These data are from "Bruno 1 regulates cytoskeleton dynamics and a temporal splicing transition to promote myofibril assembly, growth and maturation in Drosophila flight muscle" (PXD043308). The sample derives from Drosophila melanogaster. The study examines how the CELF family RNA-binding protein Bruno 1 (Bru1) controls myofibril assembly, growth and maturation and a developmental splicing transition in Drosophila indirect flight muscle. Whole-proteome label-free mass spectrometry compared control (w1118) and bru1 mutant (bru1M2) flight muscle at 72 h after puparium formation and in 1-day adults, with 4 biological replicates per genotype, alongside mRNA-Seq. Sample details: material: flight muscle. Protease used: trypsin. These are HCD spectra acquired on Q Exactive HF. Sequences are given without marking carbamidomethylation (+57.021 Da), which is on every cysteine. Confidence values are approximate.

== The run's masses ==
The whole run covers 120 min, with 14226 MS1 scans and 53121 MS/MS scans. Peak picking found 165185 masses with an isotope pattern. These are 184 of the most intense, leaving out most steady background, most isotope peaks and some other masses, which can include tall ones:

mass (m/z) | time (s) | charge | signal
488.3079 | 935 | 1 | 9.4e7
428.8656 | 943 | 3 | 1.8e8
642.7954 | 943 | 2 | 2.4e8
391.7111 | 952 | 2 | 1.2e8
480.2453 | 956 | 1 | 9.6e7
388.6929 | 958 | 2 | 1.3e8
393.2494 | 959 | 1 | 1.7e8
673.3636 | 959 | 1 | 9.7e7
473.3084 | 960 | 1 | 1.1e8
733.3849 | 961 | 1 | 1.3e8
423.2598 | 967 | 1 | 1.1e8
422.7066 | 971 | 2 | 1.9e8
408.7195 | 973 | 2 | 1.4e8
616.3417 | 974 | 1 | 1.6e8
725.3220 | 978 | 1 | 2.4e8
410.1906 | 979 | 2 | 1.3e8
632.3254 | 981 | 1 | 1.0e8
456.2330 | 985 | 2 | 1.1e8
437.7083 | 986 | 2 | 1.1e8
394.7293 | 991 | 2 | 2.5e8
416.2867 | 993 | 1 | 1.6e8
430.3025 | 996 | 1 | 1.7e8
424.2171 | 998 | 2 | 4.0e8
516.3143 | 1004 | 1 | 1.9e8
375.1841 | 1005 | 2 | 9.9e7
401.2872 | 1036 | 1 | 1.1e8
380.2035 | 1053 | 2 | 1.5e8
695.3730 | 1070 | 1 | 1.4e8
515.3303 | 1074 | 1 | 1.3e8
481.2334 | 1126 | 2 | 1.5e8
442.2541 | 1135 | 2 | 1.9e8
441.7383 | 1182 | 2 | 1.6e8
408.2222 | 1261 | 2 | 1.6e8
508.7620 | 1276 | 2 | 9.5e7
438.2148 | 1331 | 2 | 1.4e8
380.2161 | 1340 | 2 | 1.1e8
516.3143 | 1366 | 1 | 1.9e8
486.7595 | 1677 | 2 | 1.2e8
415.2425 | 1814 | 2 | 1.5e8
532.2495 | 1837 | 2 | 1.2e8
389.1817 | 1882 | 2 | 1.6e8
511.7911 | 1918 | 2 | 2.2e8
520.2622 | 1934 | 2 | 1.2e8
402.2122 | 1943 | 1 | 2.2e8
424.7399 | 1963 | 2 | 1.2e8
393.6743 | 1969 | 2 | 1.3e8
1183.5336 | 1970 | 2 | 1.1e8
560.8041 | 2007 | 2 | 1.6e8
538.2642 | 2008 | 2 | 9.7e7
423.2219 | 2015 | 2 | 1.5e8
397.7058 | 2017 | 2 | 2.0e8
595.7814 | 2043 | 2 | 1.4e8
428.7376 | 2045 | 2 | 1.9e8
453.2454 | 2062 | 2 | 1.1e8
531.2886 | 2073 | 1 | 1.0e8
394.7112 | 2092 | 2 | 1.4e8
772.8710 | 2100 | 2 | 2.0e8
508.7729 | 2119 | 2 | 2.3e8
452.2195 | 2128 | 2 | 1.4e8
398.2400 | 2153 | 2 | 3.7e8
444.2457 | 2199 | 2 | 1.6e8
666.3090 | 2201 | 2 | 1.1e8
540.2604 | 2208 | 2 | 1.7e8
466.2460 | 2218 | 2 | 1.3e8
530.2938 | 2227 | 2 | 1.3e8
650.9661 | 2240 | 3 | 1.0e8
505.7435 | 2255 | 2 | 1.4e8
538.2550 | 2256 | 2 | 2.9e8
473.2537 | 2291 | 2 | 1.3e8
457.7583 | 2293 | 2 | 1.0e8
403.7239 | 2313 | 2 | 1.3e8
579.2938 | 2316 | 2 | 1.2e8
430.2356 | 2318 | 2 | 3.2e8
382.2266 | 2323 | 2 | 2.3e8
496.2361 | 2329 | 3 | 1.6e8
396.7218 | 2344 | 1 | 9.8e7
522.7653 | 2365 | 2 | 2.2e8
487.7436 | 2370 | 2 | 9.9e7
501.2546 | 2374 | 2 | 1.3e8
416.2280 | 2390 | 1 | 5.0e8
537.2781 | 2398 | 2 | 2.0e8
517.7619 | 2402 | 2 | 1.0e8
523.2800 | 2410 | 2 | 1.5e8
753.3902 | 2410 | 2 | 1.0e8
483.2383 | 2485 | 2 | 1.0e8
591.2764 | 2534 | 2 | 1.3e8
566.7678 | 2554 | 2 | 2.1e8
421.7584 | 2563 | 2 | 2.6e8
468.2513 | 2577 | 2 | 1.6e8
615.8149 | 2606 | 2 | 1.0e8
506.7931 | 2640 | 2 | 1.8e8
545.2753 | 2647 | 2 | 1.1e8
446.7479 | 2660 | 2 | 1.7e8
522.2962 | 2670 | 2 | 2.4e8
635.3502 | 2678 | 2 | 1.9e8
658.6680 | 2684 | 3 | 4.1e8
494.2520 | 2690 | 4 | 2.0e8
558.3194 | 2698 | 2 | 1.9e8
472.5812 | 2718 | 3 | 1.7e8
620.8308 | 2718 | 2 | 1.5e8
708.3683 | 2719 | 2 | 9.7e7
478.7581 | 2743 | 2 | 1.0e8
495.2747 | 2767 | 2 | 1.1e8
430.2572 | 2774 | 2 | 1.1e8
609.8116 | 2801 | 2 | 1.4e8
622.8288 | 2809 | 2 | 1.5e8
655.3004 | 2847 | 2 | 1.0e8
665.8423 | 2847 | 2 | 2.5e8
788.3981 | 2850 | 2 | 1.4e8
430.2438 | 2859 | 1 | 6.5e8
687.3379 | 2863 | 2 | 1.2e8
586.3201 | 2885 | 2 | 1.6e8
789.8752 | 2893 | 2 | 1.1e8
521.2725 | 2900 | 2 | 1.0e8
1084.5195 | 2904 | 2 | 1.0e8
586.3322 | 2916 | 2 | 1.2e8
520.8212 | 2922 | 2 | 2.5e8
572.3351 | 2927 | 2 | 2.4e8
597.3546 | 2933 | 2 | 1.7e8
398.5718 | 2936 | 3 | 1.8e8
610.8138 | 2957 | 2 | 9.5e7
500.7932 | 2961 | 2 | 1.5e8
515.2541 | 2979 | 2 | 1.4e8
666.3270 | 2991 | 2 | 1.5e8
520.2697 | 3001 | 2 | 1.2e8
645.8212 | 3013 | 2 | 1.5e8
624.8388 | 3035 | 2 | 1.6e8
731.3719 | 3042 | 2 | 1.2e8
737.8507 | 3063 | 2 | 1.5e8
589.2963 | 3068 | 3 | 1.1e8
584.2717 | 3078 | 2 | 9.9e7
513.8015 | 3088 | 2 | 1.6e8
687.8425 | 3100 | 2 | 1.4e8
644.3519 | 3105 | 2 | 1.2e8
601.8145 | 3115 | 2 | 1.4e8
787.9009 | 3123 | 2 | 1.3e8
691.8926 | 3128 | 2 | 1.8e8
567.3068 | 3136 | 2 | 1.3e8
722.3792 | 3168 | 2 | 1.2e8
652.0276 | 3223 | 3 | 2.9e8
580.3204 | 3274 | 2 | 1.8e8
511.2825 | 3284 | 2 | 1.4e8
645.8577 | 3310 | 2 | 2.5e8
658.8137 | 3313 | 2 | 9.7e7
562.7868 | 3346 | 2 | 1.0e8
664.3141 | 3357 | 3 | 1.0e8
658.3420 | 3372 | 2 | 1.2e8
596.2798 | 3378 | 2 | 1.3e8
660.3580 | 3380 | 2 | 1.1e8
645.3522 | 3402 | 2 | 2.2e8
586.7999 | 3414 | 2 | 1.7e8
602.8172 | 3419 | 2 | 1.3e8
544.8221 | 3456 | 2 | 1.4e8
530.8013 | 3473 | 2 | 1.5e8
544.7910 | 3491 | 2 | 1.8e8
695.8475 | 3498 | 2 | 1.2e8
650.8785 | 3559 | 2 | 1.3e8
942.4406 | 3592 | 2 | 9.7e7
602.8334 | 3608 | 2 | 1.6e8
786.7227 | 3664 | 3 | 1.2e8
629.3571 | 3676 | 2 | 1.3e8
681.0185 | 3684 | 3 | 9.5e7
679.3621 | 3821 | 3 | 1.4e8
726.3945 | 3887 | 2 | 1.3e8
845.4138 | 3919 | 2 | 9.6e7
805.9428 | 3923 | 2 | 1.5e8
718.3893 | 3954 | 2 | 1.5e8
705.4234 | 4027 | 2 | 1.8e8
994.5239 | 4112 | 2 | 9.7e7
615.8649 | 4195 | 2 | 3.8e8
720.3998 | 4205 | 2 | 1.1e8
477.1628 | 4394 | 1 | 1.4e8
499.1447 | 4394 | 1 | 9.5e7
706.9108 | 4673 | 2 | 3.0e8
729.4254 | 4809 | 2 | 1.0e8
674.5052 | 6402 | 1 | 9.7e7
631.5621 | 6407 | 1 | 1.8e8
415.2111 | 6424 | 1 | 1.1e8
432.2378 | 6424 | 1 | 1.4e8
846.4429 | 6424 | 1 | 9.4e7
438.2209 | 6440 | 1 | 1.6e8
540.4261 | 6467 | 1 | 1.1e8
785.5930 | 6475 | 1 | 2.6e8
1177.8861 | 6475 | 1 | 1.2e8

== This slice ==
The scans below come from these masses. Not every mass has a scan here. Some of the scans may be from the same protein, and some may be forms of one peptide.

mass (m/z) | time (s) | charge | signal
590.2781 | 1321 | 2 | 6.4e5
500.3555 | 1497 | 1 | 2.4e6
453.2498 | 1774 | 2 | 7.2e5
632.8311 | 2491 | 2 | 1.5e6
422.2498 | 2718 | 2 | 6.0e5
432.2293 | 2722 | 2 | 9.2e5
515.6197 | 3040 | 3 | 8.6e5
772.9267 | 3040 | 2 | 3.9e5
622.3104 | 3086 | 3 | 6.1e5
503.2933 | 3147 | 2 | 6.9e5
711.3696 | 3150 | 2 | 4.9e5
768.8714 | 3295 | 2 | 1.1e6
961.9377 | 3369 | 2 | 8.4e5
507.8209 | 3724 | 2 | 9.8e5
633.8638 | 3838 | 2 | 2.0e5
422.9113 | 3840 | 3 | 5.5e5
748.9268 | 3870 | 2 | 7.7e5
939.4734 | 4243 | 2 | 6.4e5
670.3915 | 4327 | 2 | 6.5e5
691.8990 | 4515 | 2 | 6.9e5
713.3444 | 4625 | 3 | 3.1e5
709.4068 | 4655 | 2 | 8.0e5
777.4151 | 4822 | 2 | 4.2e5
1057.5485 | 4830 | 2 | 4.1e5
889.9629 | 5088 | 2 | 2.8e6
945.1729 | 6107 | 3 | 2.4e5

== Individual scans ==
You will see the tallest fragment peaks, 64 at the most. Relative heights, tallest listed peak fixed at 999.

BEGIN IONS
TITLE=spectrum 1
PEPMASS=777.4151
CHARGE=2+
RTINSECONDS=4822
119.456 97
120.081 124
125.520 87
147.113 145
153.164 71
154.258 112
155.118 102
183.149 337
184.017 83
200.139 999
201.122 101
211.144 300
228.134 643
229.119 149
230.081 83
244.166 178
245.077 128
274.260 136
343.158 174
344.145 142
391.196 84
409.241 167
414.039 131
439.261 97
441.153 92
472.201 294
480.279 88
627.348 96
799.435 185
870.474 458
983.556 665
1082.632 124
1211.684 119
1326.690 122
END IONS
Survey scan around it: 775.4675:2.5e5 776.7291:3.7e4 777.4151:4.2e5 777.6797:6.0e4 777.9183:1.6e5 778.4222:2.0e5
Explained peaks:
147.11,y1 +K
409.24,y3 +YV
480.28,y4 +A
627.35,y5 +F
799.44,y7 +AT
870.47,y8 +A
983.56,y9 +L
1082.63,y10 +V
1211.68,y11 +E
1326.69,y12 +D
228.13,b2 +NL
343.16,b3 +D
472.20,b4 +E
200.14,a2
201.12,int LD-CO
229.12,int LD
245.08,int DE
344.15,int DEV
391.20,int AATF
120.08,imm F
Best match: NLDEVLAATFAYVK 0.99
Source protein: RE02581p (Nrd1, Q5U158)

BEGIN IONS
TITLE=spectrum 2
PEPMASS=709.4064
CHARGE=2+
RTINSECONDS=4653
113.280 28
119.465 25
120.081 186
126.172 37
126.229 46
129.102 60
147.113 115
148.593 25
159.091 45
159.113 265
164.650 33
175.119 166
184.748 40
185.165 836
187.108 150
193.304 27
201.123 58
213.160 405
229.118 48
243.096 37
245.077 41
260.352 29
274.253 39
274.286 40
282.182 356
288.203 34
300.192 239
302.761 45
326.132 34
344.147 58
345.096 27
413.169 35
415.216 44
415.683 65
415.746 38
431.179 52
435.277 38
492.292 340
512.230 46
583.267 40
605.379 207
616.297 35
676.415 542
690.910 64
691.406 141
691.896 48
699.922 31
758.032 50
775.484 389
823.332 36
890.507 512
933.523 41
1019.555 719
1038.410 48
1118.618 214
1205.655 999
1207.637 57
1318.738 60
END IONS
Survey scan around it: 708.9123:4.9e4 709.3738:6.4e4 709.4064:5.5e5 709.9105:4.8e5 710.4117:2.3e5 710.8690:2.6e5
Explained peaks:
175.12,y1 +R
288.20,y2 +I
435.28,y3 +F
492.29,y4 +G
605.38,y5 +L
676.42,y6 +A
775.48,y7 +V
890.51,y8 +D
1019.56,y9 +E
1118.62,y10 +V
1205.66,y11 +S
1318.74,y12 +L
213.16,b2 +VL
300.19,b3 +S
282.18,b3-H2O
185.17,a2
159.11,int SV-CO
187.11,int SV
201.12,int LS
229.12,int VE
245.08,int ED
344.15,int VED
431.18,int SVED
120.08,imm F
Best match: VLSVEDVALGFIR 0.99
Source protein: RE08455p (CG4752, Q8MS45)

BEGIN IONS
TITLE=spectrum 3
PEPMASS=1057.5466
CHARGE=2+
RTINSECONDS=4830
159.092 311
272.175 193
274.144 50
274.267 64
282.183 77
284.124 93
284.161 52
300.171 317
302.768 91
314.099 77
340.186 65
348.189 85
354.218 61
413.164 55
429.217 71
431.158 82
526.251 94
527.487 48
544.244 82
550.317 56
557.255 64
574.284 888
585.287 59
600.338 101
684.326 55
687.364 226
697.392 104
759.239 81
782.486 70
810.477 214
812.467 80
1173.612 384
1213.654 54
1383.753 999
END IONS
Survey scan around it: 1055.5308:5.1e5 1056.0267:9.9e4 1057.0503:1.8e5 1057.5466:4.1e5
Explained peaks:
348.19,y3 +SNK
574.28,y5 +PE
687.36,y6 +L
1173.61,y10
1383.75,y12 +PL
300.17,b2 +LW
429.22,b3 +E
544.24,b4 +D
557.26,y5-NH3
272.18,a2
284.16,int SVP
340.19,int LPE
431.16,int WED
600.34,int PELFL
697.39,int PLPELF
159.09,imm W
Best match: LWEDSVPLPELFLPESNK selected as M+1 0.90
Source protein: RE02581p (Nrd1, Q5U158)

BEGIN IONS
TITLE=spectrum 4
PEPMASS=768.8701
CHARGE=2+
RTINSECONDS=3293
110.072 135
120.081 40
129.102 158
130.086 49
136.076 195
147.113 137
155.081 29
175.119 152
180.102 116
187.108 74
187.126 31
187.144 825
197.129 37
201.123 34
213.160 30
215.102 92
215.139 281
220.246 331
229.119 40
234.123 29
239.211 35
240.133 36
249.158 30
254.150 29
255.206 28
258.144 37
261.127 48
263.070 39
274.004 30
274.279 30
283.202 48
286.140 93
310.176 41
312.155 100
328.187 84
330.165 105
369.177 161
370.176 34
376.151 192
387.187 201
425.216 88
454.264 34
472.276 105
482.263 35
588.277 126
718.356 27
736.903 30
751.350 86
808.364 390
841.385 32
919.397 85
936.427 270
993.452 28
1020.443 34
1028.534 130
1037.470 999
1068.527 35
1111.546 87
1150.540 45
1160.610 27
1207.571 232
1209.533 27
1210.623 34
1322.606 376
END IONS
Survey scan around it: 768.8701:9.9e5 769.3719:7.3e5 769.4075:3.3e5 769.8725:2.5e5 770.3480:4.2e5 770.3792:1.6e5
Explained peaks:
175.12,y1 +R
425.22,y3 +SY
588.28,y4 +Y
751.35,y5 +Y
808.36,y6 +G
936.43,y7 +Q
1037.47,y8 +T
1150.54,y9 +I
1207.57,y10 +G
1322.61,y11 +D
718.36,y12(2+) +L
215.14,b2 +TL
330.17,b3 +D
387.19,b4 +G
919.40,y7-NH3
1020.44,y8-NH3
197.13,b2-H2O
312.16,b3-H2O
369.18,b4-H2O
482.26,b5-H2O
187.14,a2
201.12,int LD-CO
229.12,int LD
286.14,int LDG
136.08,imm Y
Best match: TLDGITQGYYSYR 0.99
Source protein: LP05492p (Cpr72Ea, Q7K1P4)

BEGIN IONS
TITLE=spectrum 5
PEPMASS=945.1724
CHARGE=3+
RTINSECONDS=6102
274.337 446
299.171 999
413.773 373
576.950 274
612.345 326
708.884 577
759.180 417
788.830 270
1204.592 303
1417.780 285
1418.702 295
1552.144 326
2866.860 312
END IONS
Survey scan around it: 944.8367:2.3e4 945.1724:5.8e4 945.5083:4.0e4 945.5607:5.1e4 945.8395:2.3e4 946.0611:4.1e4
Explained peaks:
612.35,y5
1204.59,y10
1418.70,y12 +DV
299.17,b3 +GIQ
Best match: GIQLVAELIGSYGLDVVQAYMSHIQK selected as M+1 0.60
Source protein: RE08455p (CG4752, Q8MS45), if the peptide is right

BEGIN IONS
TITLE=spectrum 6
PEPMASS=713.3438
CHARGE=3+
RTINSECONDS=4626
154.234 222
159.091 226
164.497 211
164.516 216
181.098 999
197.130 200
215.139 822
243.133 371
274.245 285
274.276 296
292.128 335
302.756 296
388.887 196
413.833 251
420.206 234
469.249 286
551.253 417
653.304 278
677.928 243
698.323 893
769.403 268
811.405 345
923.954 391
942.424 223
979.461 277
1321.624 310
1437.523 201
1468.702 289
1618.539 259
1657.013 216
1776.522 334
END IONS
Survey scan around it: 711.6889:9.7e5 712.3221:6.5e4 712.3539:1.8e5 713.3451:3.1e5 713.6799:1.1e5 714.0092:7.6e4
Explained peaks:
420.21,y4
551.25,y5 +M
698.32,y6 +F
811.41,y7 +I
942.42,y8 +M
1321.62,y11 +LEH
1468.70,y12 +F
923.95,y16(2+)
292.13,b2 +YQ
979.46,y17-NH3(2+)
653.30,b6-NH3
Best match: YQGLAHFLEHMIFMGSEK 0.90
Source protein: RE02581p (Nrd1, Q5U158)

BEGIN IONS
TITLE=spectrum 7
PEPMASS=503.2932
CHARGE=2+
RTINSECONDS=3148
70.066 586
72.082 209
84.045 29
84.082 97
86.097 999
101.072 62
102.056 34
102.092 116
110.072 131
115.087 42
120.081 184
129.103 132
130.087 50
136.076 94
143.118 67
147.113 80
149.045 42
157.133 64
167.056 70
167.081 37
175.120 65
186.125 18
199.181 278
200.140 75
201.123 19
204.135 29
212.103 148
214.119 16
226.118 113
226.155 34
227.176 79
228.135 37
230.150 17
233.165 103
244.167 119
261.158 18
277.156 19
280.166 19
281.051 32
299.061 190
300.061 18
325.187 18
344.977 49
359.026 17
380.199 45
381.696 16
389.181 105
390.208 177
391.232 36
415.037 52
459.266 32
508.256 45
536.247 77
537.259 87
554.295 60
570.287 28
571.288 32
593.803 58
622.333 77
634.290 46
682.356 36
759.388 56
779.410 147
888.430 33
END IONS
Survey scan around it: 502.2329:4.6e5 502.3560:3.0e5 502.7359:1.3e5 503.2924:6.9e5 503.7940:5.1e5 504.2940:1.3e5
Explained peaks:
147.11,y1 +K
244.17,y2 +P
391.23,y3 +F
554.30,y4 +Y
682.36,y5 +Q
779.41,y6 +P
390.21,y6(2+)
227.18,b2 +IL
129.10,y1-H2O
130.09,y1-NH3
226.16,y2-H2O
381.70,y6-NH3(2+)
199.18,a2
226.12,int PQ
389.18,int PQY
536.25,int PQYF
70.07,imm P
84.05,imm Q-NH3
84.08,imm K-NH3
86.10,imm L/I
101.07,imm Q
120.08,imm F
136.08,imm Y
Best match: ILPQYFPK 0.99
Source protein: RE08455p (CG4752, Q8MS45)

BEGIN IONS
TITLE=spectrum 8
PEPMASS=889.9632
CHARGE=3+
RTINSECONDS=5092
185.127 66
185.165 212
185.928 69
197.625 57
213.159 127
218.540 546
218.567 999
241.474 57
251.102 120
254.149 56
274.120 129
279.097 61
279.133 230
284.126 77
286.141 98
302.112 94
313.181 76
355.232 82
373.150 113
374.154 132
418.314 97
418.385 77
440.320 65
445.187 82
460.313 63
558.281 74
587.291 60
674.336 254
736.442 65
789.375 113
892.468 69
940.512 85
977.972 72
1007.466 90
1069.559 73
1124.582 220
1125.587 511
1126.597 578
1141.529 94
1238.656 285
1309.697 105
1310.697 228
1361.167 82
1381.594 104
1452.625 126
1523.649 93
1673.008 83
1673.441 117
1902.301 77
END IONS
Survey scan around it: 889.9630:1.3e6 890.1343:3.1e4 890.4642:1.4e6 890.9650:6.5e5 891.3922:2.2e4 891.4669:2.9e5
Explained peaks: nothing assigned
Best match: no reliable match

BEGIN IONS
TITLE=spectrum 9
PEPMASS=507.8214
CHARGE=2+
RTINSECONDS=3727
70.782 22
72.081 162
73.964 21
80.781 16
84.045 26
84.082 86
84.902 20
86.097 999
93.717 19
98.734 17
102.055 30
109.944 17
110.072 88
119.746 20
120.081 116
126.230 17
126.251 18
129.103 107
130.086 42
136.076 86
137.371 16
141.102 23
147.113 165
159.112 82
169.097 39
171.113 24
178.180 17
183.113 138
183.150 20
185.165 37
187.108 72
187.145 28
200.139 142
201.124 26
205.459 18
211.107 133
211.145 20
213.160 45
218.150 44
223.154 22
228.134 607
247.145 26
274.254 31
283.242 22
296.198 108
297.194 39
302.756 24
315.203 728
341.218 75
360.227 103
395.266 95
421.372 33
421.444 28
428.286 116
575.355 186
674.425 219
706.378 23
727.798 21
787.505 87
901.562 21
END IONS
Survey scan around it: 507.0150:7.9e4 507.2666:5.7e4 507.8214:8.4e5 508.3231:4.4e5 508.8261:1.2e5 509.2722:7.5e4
Explained peaks:
147.11,y1 +K
218.15,y2 +A
315.20,y3 +P
428.29,y4 +L
575.36,y5 +F
674.43,y6 +V
787.51,y7 +I
228.13,b2 +LN
341.22,b3 +I
129.10,y1-H2O
130.09,y1-NH3
201.12,y2-NH3
297.19,y3-H2O
211.11,b2-NH3
200.14,a2
141.10,int PA-CO
169.10,int PA
183.15,int LP-CO
185.17,int IV-CO
211.15,int LP
213.16,int IV
247.15,int VF
360.23,int IVF
72.08,imm V
84.08,imm K-NH3
86.10,imm L/I
120.08,imm F
Best match: LNIVFLPAK 0.99
Source protein: RE02581p (Nrd1, Q5U158)

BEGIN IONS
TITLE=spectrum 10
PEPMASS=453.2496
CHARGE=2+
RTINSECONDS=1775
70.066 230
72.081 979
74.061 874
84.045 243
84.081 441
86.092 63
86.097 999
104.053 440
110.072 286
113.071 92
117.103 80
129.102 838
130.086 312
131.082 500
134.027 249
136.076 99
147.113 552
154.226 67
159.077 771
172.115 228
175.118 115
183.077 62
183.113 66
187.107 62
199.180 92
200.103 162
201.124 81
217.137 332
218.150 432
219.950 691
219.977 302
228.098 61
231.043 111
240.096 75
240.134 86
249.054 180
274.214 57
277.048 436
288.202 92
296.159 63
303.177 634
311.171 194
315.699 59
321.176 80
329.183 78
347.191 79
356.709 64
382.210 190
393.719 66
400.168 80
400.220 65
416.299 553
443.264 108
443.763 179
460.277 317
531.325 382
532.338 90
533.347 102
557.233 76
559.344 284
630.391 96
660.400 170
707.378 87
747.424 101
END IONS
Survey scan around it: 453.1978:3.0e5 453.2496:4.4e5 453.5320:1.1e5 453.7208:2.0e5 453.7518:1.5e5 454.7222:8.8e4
Explained peaks:
147.11,y1 +K
218.15,y2 +A
347.19,y3 +E
460.28,y4 +L
559.34,y5 +V
660.40,y6 +T
747.42,y7 +S
159.08,b2 +TG
129.10,y1-H2O
130.09,y1-NH3
201.12,y2-NH3
329.18,y3-H2O
393.72,y8-H2O(2+)
228.10,b3-H2O
74.06,a1
131.08,a2
72.08,imm V
84.05,imm E-H2O
84.08,imm K-NH3
86.10,imm L/I
Best match: TGSTVLEAK 0.99
Source protein: RE08455p (CG4752, Q8MS45)

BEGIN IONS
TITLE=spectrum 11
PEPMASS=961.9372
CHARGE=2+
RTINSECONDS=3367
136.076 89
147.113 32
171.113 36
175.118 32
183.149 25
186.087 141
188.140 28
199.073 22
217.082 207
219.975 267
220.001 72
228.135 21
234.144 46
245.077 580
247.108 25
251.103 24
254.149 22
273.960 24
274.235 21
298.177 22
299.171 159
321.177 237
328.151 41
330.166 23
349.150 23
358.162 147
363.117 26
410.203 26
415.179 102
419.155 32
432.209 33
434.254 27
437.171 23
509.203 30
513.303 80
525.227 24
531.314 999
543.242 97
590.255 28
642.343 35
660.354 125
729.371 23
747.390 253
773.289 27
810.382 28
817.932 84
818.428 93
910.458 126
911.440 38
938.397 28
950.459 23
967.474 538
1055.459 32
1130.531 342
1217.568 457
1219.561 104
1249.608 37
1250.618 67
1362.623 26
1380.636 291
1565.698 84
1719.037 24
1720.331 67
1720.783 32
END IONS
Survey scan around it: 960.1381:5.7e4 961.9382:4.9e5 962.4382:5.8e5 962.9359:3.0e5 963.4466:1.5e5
Explained peaks:
147.11,y1 +K
234.14,y2 +S
321.18,y3 +S
434.25,y4 +L
531.31,y5 +P
660.35,y6 +E
747.39,y7 +S
910.46,y8 +Y
967.47,y9 +G
1130.53,y10 +Y
1217.57,y11 +S
1380.64,y12 +Y
1565.70,y14 +GQ
245.08,b2 +DE
358.16,b3 +L
415.18,b4 +G
543.24,b5 +Q
513.30,y5-H2O
642.34,y6-H2O
729.37,y7-H2O
950.46,y9-NH3
1362.62,y12-H2O
525.23,b5-H2O
938.40,b8-H2O
217.08,a2
330.17,a3
171.11,int LG
186.09,int GQ
251.10,int YS
298.18,int PLS
299.17,int LGQ
349.15,int GQY
136.08,imm Y
Best match: DELGQYSYGYSEPLSSK 0.99
Source protein: LP05492p (Cpr72Ea, Q7K1P4)

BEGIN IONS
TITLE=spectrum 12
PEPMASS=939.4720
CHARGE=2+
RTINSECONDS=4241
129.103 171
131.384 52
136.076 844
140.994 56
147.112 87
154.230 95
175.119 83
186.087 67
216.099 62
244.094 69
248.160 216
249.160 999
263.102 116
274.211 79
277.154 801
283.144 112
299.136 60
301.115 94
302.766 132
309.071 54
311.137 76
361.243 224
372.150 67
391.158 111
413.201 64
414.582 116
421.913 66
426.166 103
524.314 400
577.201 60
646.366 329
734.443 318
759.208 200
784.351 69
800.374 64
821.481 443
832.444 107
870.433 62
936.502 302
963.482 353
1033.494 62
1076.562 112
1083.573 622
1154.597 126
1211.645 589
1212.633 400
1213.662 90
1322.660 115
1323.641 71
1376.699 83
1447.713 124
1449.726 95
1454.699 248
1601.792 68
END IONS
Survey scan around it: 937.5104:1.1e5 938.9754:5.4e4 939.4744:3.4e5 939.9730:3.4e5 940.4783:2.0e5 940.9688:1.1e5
Explained peaks:
147.11,y1 +K
248.16,y2 +T
361.24,y3 +L
524.31,y4 +Y
734.44,y6 +PI
821.48,y7 +S
936.50,y8 +D
1083.57,y9 +F
1154.60,y10 +A
1211.65,y11 +G
1454.70,y13 +DQ
1601.79,y14 +F
277.15,b2 +LY
129.10,y1-H2O
1322.66,y12-NH3
249.16,a2
186.09,int QG
216.10,int DQ-CO
244.09,int DQ
263.10,int FD
283.14,int YF-CO
301.12,int DQG
311.14,int YF
372.15,int DQGA
391.16,int FDQ
413.20,int DSPI
426.17,int YFD
136.08,imm Y
Best match: LYFDQGAFDSPIYLTK 0.99
Source protein: RE08455p (CG4752, Q8MS45)

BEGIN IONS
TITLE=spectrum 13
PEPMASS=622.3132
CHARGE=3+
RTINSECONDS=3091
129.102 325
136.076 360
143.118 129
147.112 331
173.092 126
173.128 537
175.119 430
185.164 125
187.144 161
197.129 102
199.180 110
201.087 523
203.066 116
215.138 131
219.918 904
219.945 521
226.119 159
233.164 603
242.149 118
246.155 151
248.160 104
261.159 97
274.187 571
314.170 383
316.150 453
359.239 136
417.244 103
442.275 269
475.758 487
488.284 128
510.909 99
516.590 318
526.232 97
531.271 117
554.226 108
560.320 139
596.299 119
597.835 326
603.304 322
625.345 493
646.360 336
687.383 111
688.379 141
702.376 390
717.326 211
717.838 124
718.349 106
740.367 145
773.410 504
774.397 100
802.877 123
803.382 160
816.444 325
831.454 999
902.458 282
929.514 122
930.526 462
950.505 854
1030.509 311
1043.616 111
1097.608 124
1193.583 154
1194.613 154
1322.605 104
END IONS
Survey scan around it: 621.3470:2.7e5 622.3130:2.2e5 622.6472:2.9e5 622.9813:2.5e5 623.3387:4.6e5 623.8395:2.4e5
Explained peaks:
175.12,y1 +R
246.16,y2 +A
359.24,y3 +I
488.28,y4 +E
625.35,y5 +H
740.37,y6 +D
950.51,y8 +PL
475.76,y8(2+)
1193.58,y10 +NE
802.88,y14(2+)
261.16,b2 +IF
531.27,y9-H2O(2+)
717.33,y12-NH3(2+)
233.16,a2
314.17,int EIA
803.38,y14(2+)+i
Best match: IFGPQENEPLDHEIAR 0.99
Source protein: RE08455p (CG4752, Q8MS45)

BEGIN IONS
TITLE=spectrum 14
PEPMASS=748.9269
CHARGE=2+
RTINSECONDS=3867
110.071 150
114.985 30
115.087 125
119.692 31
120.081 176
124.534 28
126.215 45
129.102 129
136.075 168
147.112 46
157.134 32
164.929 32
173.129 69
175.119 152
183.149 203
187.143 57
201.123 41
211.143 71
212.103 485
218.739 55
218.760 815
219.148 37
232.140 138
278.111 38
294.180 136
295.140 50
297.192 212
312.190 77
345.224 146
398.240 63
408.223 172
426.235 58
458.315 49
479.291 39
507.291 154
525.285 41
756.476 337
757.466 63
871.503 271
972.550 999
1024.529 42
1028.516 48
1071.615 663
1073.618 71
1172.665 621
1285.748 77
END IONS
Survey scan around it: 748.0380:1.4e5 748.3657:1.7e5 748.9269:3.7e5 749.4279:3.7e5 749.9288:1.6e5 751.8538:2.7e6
Explained peaks:
175.12,y1 +R
232.14,y2 +G
345.22,y3 +L
458.32,y4 +I
756.48,y7 +ANL
871.50,y8 +D
972.55,y9 +T
1071.62,y10 +V
1172.67,y11 +T
1285.75,y12 +L
212.10,b3 +GGP
426.24,b5 +LT
408.22,b5-H2O
507.29,b6-H2O
398.24,a5
173.13,int TV-CO
183.15,int PL-CO
201.12,int TV
211.14,int PL
294.18,int PLT-H2O
312.19,int PLT
Best match: GGPLTVTDANLILGR 0.99
Source protein: RE08455p (CG4752, Q8MS45)

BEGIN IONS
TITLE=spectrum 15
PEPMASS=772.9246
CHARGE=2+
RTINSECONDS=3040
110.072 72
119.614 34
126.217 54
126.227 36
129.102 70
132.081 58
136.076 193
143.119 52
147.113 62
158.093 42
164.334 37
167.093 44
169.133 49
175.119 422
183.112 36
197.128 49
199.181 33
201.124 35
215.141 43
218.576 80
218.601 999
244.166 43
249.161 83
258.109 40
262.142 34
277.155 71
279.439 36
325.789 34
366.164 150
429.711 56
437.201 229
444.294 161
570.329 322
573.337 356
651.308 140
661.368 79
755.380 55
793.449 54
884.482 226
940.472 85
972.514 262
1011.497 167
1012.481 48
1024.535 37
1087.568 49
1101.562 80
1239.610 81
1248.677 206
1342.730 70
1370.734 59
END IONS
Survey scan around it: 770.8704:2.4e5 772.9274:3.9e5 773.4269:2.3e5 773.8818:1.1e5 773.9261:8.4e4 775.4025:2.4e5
Explained peaks:
175.12,y1 +R
444.29,y4 +VAV
573.34,y5 +E
884.48,y8 +PVD
570.33,y10(2+) +VR
277.16,b2 +YL
661.37,b5 +EVR
972.51,b8 +PVD
1101.56,b9 +E
1370.73,b12 +VAV
158.09,y1-NH3
249.16,a2
1342.73,a12
169.13,int PV-CO
197.13,int PV
136.08,imm Y
Best match: YLEVRPVDEVAVR 0.99
Source protein: RE08455p (CG4752, Q8MS45)

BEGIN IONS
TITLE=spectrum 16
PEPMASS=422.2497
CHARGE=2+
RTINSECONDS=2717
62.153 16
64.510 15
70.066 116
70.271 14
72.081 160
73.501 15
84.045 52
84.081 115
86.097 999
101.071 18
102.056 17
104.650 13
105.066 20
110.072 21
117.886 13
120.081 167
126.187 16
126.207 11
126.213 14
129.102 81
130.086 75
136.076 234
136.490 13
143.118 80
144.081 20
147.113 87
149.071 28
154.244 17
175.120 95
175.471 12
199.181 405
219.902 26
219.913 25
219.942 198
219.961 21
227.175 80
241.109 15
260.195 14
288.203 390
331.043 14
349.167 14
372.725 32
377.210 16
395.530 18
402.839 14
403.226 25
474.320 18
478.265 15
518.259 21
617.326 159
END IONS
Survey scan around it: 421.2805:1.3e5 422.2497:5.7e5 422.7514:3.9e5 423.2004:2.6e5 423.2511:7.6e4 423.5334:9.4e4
Explained peaks:
175.12,y1 +R
288.20,y2 +I
403.23,y3 +D
518.26,y4 +D
617.33,y5 +V
227.18,b2 +II
199.18,a2
72.08,imm V
86.10,imm L/I
Best match: IIVDDIR 0.98
Source protein: RE08455p (CG4752, Q8MS45)

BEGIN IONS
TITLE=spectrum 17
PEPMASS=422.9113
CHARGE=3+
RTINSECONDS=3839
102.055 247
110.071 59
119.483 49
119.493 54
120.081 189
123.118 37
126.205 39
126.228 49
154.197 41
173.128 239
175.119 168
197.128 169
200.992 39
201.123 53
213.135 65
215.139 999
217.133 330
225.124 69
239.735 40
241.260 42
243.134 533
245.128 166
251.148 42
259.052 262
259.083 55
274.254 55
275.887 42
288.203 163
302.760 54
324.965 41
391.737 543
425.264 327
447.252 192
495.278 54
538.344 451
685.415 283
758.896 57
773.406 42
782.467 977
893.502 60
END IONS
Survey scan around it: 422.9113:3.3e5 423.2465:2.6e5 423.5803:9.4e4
Explained peaks:
175.12,y1 +R
288.20,y2 +L
425.26,y3 +H
213.14,y3(2+)
538.34,y4 +L
685.42,y5 +F
782.47,y6 +P
391.74,y6(2+)
243.13,b2 +IE
893.50,y7-H2O
447.25,y7-H2O(2+)
225.12,b2-H2O
215.14,a2
217.13,int PF-CO
245.13,int PF
102.06,imm E
110.07,imm H
120.08,imm F
Best match: IELEPFLHLR 0.99
Source protein: RE08455p (CG4752, Q8MS45)

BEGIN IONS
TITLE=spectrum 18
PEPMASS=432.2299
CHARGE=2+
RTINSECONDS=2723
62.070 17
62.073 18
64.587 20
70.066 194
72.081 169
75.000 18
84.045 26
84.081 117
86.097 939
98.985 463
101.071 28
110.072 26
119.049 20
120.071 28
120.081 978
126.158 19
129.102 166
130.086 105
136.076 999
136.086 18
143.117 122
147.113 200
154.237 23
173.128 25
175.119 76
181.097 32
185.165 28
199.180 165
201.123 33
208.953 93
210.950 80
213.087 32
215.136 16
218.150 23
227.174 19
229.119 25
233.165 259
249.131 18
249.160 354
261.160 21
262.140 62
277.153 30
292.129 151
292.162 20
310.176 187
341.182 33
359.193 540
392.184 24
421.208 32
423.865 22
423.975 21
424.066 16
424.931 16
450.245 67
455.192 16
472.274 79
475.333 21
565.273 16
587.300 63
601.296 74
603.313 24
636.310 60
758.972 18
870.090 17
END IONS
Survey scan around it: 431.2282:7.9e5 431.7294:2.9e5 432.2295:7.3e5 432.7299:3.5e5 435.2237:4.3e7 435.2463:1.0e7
Explained peaks:
147.11,y1 +K
262.14,y2 +D
359.19,y3 +P
472.27,y4 +I
587.30,y5 +D
277.15,b2 +YL
392.18,b3 +D
129.10,y1-H2O
130.09,y1-NH3
341.18,y3-H2O
249.16,a2
201.12,int LD-CO
213.09,int PD
229.12,int LD
70.07,imm P
84.08,imm K-NH3
86.10,imm L/I
136.08,imm Y
Best match: YLDIPDK 0.99
Source protein: RE02581p (Nrd1, Q5U158)

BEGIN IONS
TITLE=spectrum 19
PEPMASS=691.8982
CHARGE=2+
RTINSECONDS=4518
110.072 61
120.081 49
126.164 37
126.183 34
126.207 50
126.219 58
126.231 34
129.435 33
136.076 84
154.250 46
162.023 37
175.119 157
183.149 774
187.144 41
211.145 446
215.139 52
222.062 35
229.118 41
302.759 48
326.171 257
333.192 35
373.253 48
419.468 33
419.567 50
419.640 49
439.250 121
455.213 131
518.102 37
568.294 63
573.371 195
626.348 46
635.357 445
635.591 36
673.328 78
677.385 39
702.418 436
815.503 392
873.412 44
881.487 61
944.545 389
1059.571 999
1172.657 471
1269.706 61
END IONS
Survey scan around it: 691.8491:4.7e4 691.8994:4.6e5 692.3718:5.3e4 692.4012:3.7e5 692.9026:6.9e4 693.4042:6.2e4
Explained peaks:
175.12,y1 +R
373.25,y3 +VV
573.37,y5 +SL
702.42,y6 +E
815.50,y7 +L
944.55,y8 +E
1059.57,y9 +D
1172.66,y10 +I
1269.71,y11 +P
635.36,y11(2+)
211.15,b2 +LP
439.25,b4 +ID
568.29,b5 +E
626.35,y11-H2O(2+)
183.15,a2
229.12,int ID
326.17,int PID
455.21,int PIDE
Best match: LPIDELESLVVR 0.99
Source protein: RE02581p (Nrd1, Q5U158)

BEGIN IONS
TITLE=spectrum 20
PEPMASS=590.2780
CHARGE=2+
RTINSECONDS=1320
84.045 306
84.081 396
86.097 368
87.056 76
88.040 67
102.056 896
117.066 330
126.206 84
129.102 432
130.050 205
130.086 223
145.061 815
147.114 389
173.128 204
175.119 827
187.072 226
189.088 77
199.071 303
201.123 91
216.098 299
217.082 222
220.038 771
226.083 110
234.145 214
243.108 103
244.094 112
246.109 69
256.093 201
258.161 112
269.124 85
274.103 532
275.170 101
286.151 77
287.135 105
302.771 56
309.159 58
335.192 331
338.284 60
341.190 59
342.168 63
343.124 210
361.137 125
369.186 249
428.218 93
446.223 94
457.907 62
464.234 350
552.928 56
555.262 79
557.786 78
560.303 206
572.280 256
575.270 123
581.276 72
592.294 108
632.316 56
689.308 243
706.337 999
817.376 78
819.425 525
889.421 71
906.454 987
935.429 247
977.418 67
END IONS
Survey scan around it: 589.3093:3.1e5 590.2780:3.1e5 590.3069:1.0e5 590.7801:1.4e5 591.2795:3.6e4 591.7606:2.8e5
Explained peaks:
147.11,y1 +K
234.15,y2 +S
335.19,y3 +T
464.23,y4 +E
592.29,y5 +Q
706.34,y6 +N
819.43,y7 +L
906.45,y8 +S
145.06,b2 +SG
274.10,b3 +E
361.14,b4 +S
129.10,y1-H2O
130.09,y1-NH3
446.22,y4-H2O
575.27,y5-NH3
689.31,y6-NH3
889.42,y8-NH3
256.09,b3-H2O
343.12,b4-H2O
117.07,a2
246.11,a3
581.28,parent-H2O(2+)
173.13,int SL-CO
187.07,int GE
189.09,int TS
199.07,int ES-H2O
201.12,int SL
217.08,int ES
243.11,int NQ
84.05,imm E-H2O
84.08,imm K-NH3
86.10,imm L/I
87.06,imm N
102.06,imm E
Best match: SGESLNQETSK 0.99
Source protein: RE08455p (CG4752, Q8MS45)

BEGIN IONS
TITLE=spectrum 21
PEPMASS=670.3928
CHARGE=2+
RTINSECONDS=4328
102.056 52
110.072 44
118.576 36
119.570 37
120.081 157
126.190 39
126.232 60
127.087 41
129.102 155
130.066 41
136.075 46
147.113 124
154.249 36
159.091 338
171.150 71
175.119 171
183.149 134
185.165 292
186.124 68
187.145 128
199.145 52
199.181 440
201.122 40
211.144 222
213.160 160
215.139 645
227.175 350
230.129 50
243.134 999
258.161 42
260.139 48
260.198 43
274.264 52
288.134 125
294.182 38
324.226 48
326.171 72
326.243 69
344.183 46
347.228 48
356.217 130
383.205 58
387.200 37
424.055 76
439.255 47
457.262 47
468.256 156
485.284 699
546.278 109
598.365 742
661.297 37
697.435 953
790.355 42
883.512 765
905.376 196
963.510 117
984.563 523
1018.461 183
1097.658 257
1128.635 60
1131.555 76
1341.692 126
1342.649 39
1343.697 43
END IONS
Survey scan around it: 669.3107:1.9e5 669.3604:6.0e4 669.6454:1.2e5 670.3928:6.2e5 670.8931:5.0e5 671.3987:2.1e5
Explained peaks:
175.12,y1 +R
485.28,y4 +PNV
598.37,y5 +L
697.44,y6 +V
883.51,y7 +W
984.56,y8 +T
1097.66,y9 +L
243.13,b2 +LE
356.22,b3 +L
457.26,b4 +T
468.26,y4-NH3
439.26,b4-H2O
215.14,a2
183.15,int LP-CO
185.17,int VL-CO
211.14,int LP
213.16,int VL
260.14,int TW-CO
288.13,int TW
326.17,int ELT-H2O
344.18,int ELT
387.20,int TWV
102.06,imm E
159.09,imm W
Best match: LELTWVLPNVR 0.99
Source protein: RE02581p (Nrd1, Q5U158)
Another precursor seems to contribute: ILVVIEPLLIDEDHYAR, charge 3, m/z 670.04; its peaks: b2 227.18, b3 326.24, y4 546.28, y7 905.38, y8 1018.46

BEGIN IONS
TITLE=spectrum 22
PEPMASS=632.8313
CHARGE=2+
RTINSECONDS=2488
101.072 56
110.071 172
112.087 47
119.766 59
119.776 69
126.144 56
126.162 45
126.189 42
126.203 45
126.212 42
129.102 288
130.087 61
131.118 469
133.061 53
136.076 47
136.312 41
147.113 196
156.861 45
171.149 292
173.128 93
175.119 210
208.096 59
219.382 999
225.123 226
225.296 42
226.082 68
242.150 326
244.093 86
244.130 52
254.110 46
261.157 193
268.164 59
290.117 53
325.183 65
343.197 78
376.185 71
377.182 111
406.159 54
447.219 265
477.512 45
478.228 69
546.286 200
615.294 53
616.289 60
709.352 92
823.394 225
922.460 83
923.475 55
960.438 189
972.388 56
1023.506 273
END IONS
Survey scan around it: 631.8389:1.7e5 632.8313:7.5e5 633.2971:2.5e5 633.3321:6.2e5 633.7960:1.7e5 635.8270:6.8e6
Explained peaks:
147.11,y1 +K
261.16,y2 +N
376.19,y3 +D
447.22,y4 +A
546.29,y5 +V
709.35,y6 +Y
823.39,y7 +N
922.46,y8 +V
1023.51,y9 +T
242.15,b2 +LQ
343.20,b3 +T
129.10,y1-H2O
130.09,y1-NH3
244.13,y2-NH3
225.12,b2-NH3
325.18,b3-H2O
377.18,int VNY
478.23,int TVNY
101.07,imm Q
136.08,imm Y
Best match: LQTVNYVADNK 0.99
Source protein: LP05492p (Cpr72Ea, Q7K1P4)

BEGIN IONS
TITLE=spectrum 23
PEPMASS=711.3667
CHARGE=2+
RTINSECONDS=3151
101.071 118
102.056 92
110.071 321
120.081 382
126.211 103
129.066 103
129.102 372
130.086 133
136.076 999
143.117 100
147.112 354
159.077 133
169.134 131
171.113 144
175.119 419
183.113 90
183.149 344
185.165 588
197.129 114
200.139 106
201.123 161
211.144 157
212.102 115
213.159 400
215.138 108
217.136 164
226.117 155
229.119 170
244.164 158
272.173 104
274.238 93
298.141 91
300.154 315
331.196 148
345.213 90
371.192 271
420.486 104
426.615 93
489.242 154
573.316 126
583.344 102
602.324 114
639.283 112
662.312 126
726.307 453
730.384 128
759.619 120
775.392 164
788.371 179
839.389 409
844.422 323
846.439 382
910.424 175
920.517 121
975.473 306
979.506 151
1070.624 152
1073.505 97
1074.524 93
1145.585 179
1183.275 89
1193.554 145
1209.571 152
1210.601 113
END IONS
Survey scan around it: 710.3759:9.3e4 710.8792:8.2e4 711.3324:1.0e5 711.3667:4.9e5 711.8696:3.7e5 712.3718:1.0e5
Explained peaks:
175.12,y1 +R
726.31,y6
839.39,y7 +L
910.42,y8 +A
1209.57,y11 +ADL
213.16,b2 +LV
583.34,b6
662.31,y6-CH4SO
775.39,y7-CH4SO
185.17,a2
300.15,int ADL
371.19,int ADLA
102.06,imm E
Best match: LVADLALSTEM[+15.9949]SR 0.99
Source protein: RE02581p (Nrd1, Q5U158)

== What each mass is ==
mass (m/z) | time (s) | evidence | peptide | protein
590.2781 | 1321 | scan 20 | SGESLNQETSK | RE08455p (Q8MS45)
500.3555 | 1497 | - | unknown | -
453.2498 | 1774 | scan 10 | TGSTVLEAK | RE08455p (Q8MS45)
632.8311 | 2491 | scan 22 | LQTVNYVADNK | Cpr72Ea
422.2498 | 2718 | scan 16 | IIVDDIR | RE08455p (Q8MS45)
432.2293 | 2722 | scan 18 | YLDIPDK | Nrd1
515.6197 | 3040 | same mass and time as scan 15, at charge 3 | YLEVRPVDEVAVR | RE08455p (Q8MS45)
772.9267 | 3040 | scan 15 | YLEVRPVDEVAVR | RE08455p (Q8MS45)
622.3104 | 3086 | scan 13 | IFGPQENEPLDHEIAR | RE08455p (Q8MS45)
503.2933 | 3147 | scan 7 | ILPQYFPK | RE08455p (Q8MS45)
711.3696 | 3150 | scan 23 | LVADLALSTEM[+15.9949]SR | Nrd1
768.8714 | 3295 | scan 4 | TLDGITQGYYSYR | Cpr72Ea
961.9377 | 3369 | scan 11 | DELGQYSYGYSEPLSSK | Cpr72Ea
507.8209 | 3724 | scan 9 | LNIVFLPAK | Nrd1
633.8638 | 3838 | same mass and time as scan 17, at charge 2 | IELEPFLHLR | RE08455p (Q8MS45)
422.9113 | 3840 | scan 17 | IELEPFLHLR | RE08455p (Q8MS45)
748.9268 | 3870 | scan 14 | GGPLTVTDANLILGR | RE08455p (Q8MS45)
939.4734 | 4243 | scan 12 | LYFDQGAFDSPIYLTK | RE08455p (Q8MS45)
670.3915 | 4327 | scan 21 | LELTWVLPNVR | Nrd1
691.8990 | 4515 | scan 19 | LPIDELESLVVR | Nrd1
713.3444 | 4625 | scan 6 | YQGLAHFLEHMIFMGSEK | Nrd1
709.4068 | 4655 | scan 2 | VLSVEDVALGFIR | RE08455p (Q8MS45)
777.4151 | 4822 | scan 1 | NLDEVLAATFAYVK | Nrd1
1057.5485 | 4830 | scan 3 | LWEDSVPLPELFLPESNK selected as M+1 | Nrd1
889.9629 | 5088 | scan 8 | unknown | -
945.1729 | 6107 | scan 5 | GIQLVAELIGSYGLDVVQAYMSHIQK selected as M+1 (uncertain) | RE08455p (Q8MS45), if the peptide is right

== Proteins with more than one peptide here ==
- Scans 1, 3, 6, 9, 18, 19, 21 and 23: 8 peptides of RE02581p (Nrd1, Q5U158). These scans cover residues 49-55, 153-170, 310-321, 365-375, 442-455, 571-588, 958-970 and 1094-1102 of its 1147 residues.
- Scans 2, 7, 10, 12, 13, 14, 15, 16, 17 and 20: 10 peptides of RE08455p (CG4752, Q8MS45). These scans cover residues 163-175, 387-425, 447-459, 570-579, 631-637, 668-683, 982-990 and 1266-1276 of its 1294 residues. Scan 5 may belong here too.
- Scans 4, 11 and 22: 3 peptides of LP05492p (Cpr72Ea, Q7K1P4). These scans cover residues 59-75, 80-92 and 98-108 of its 356 residues.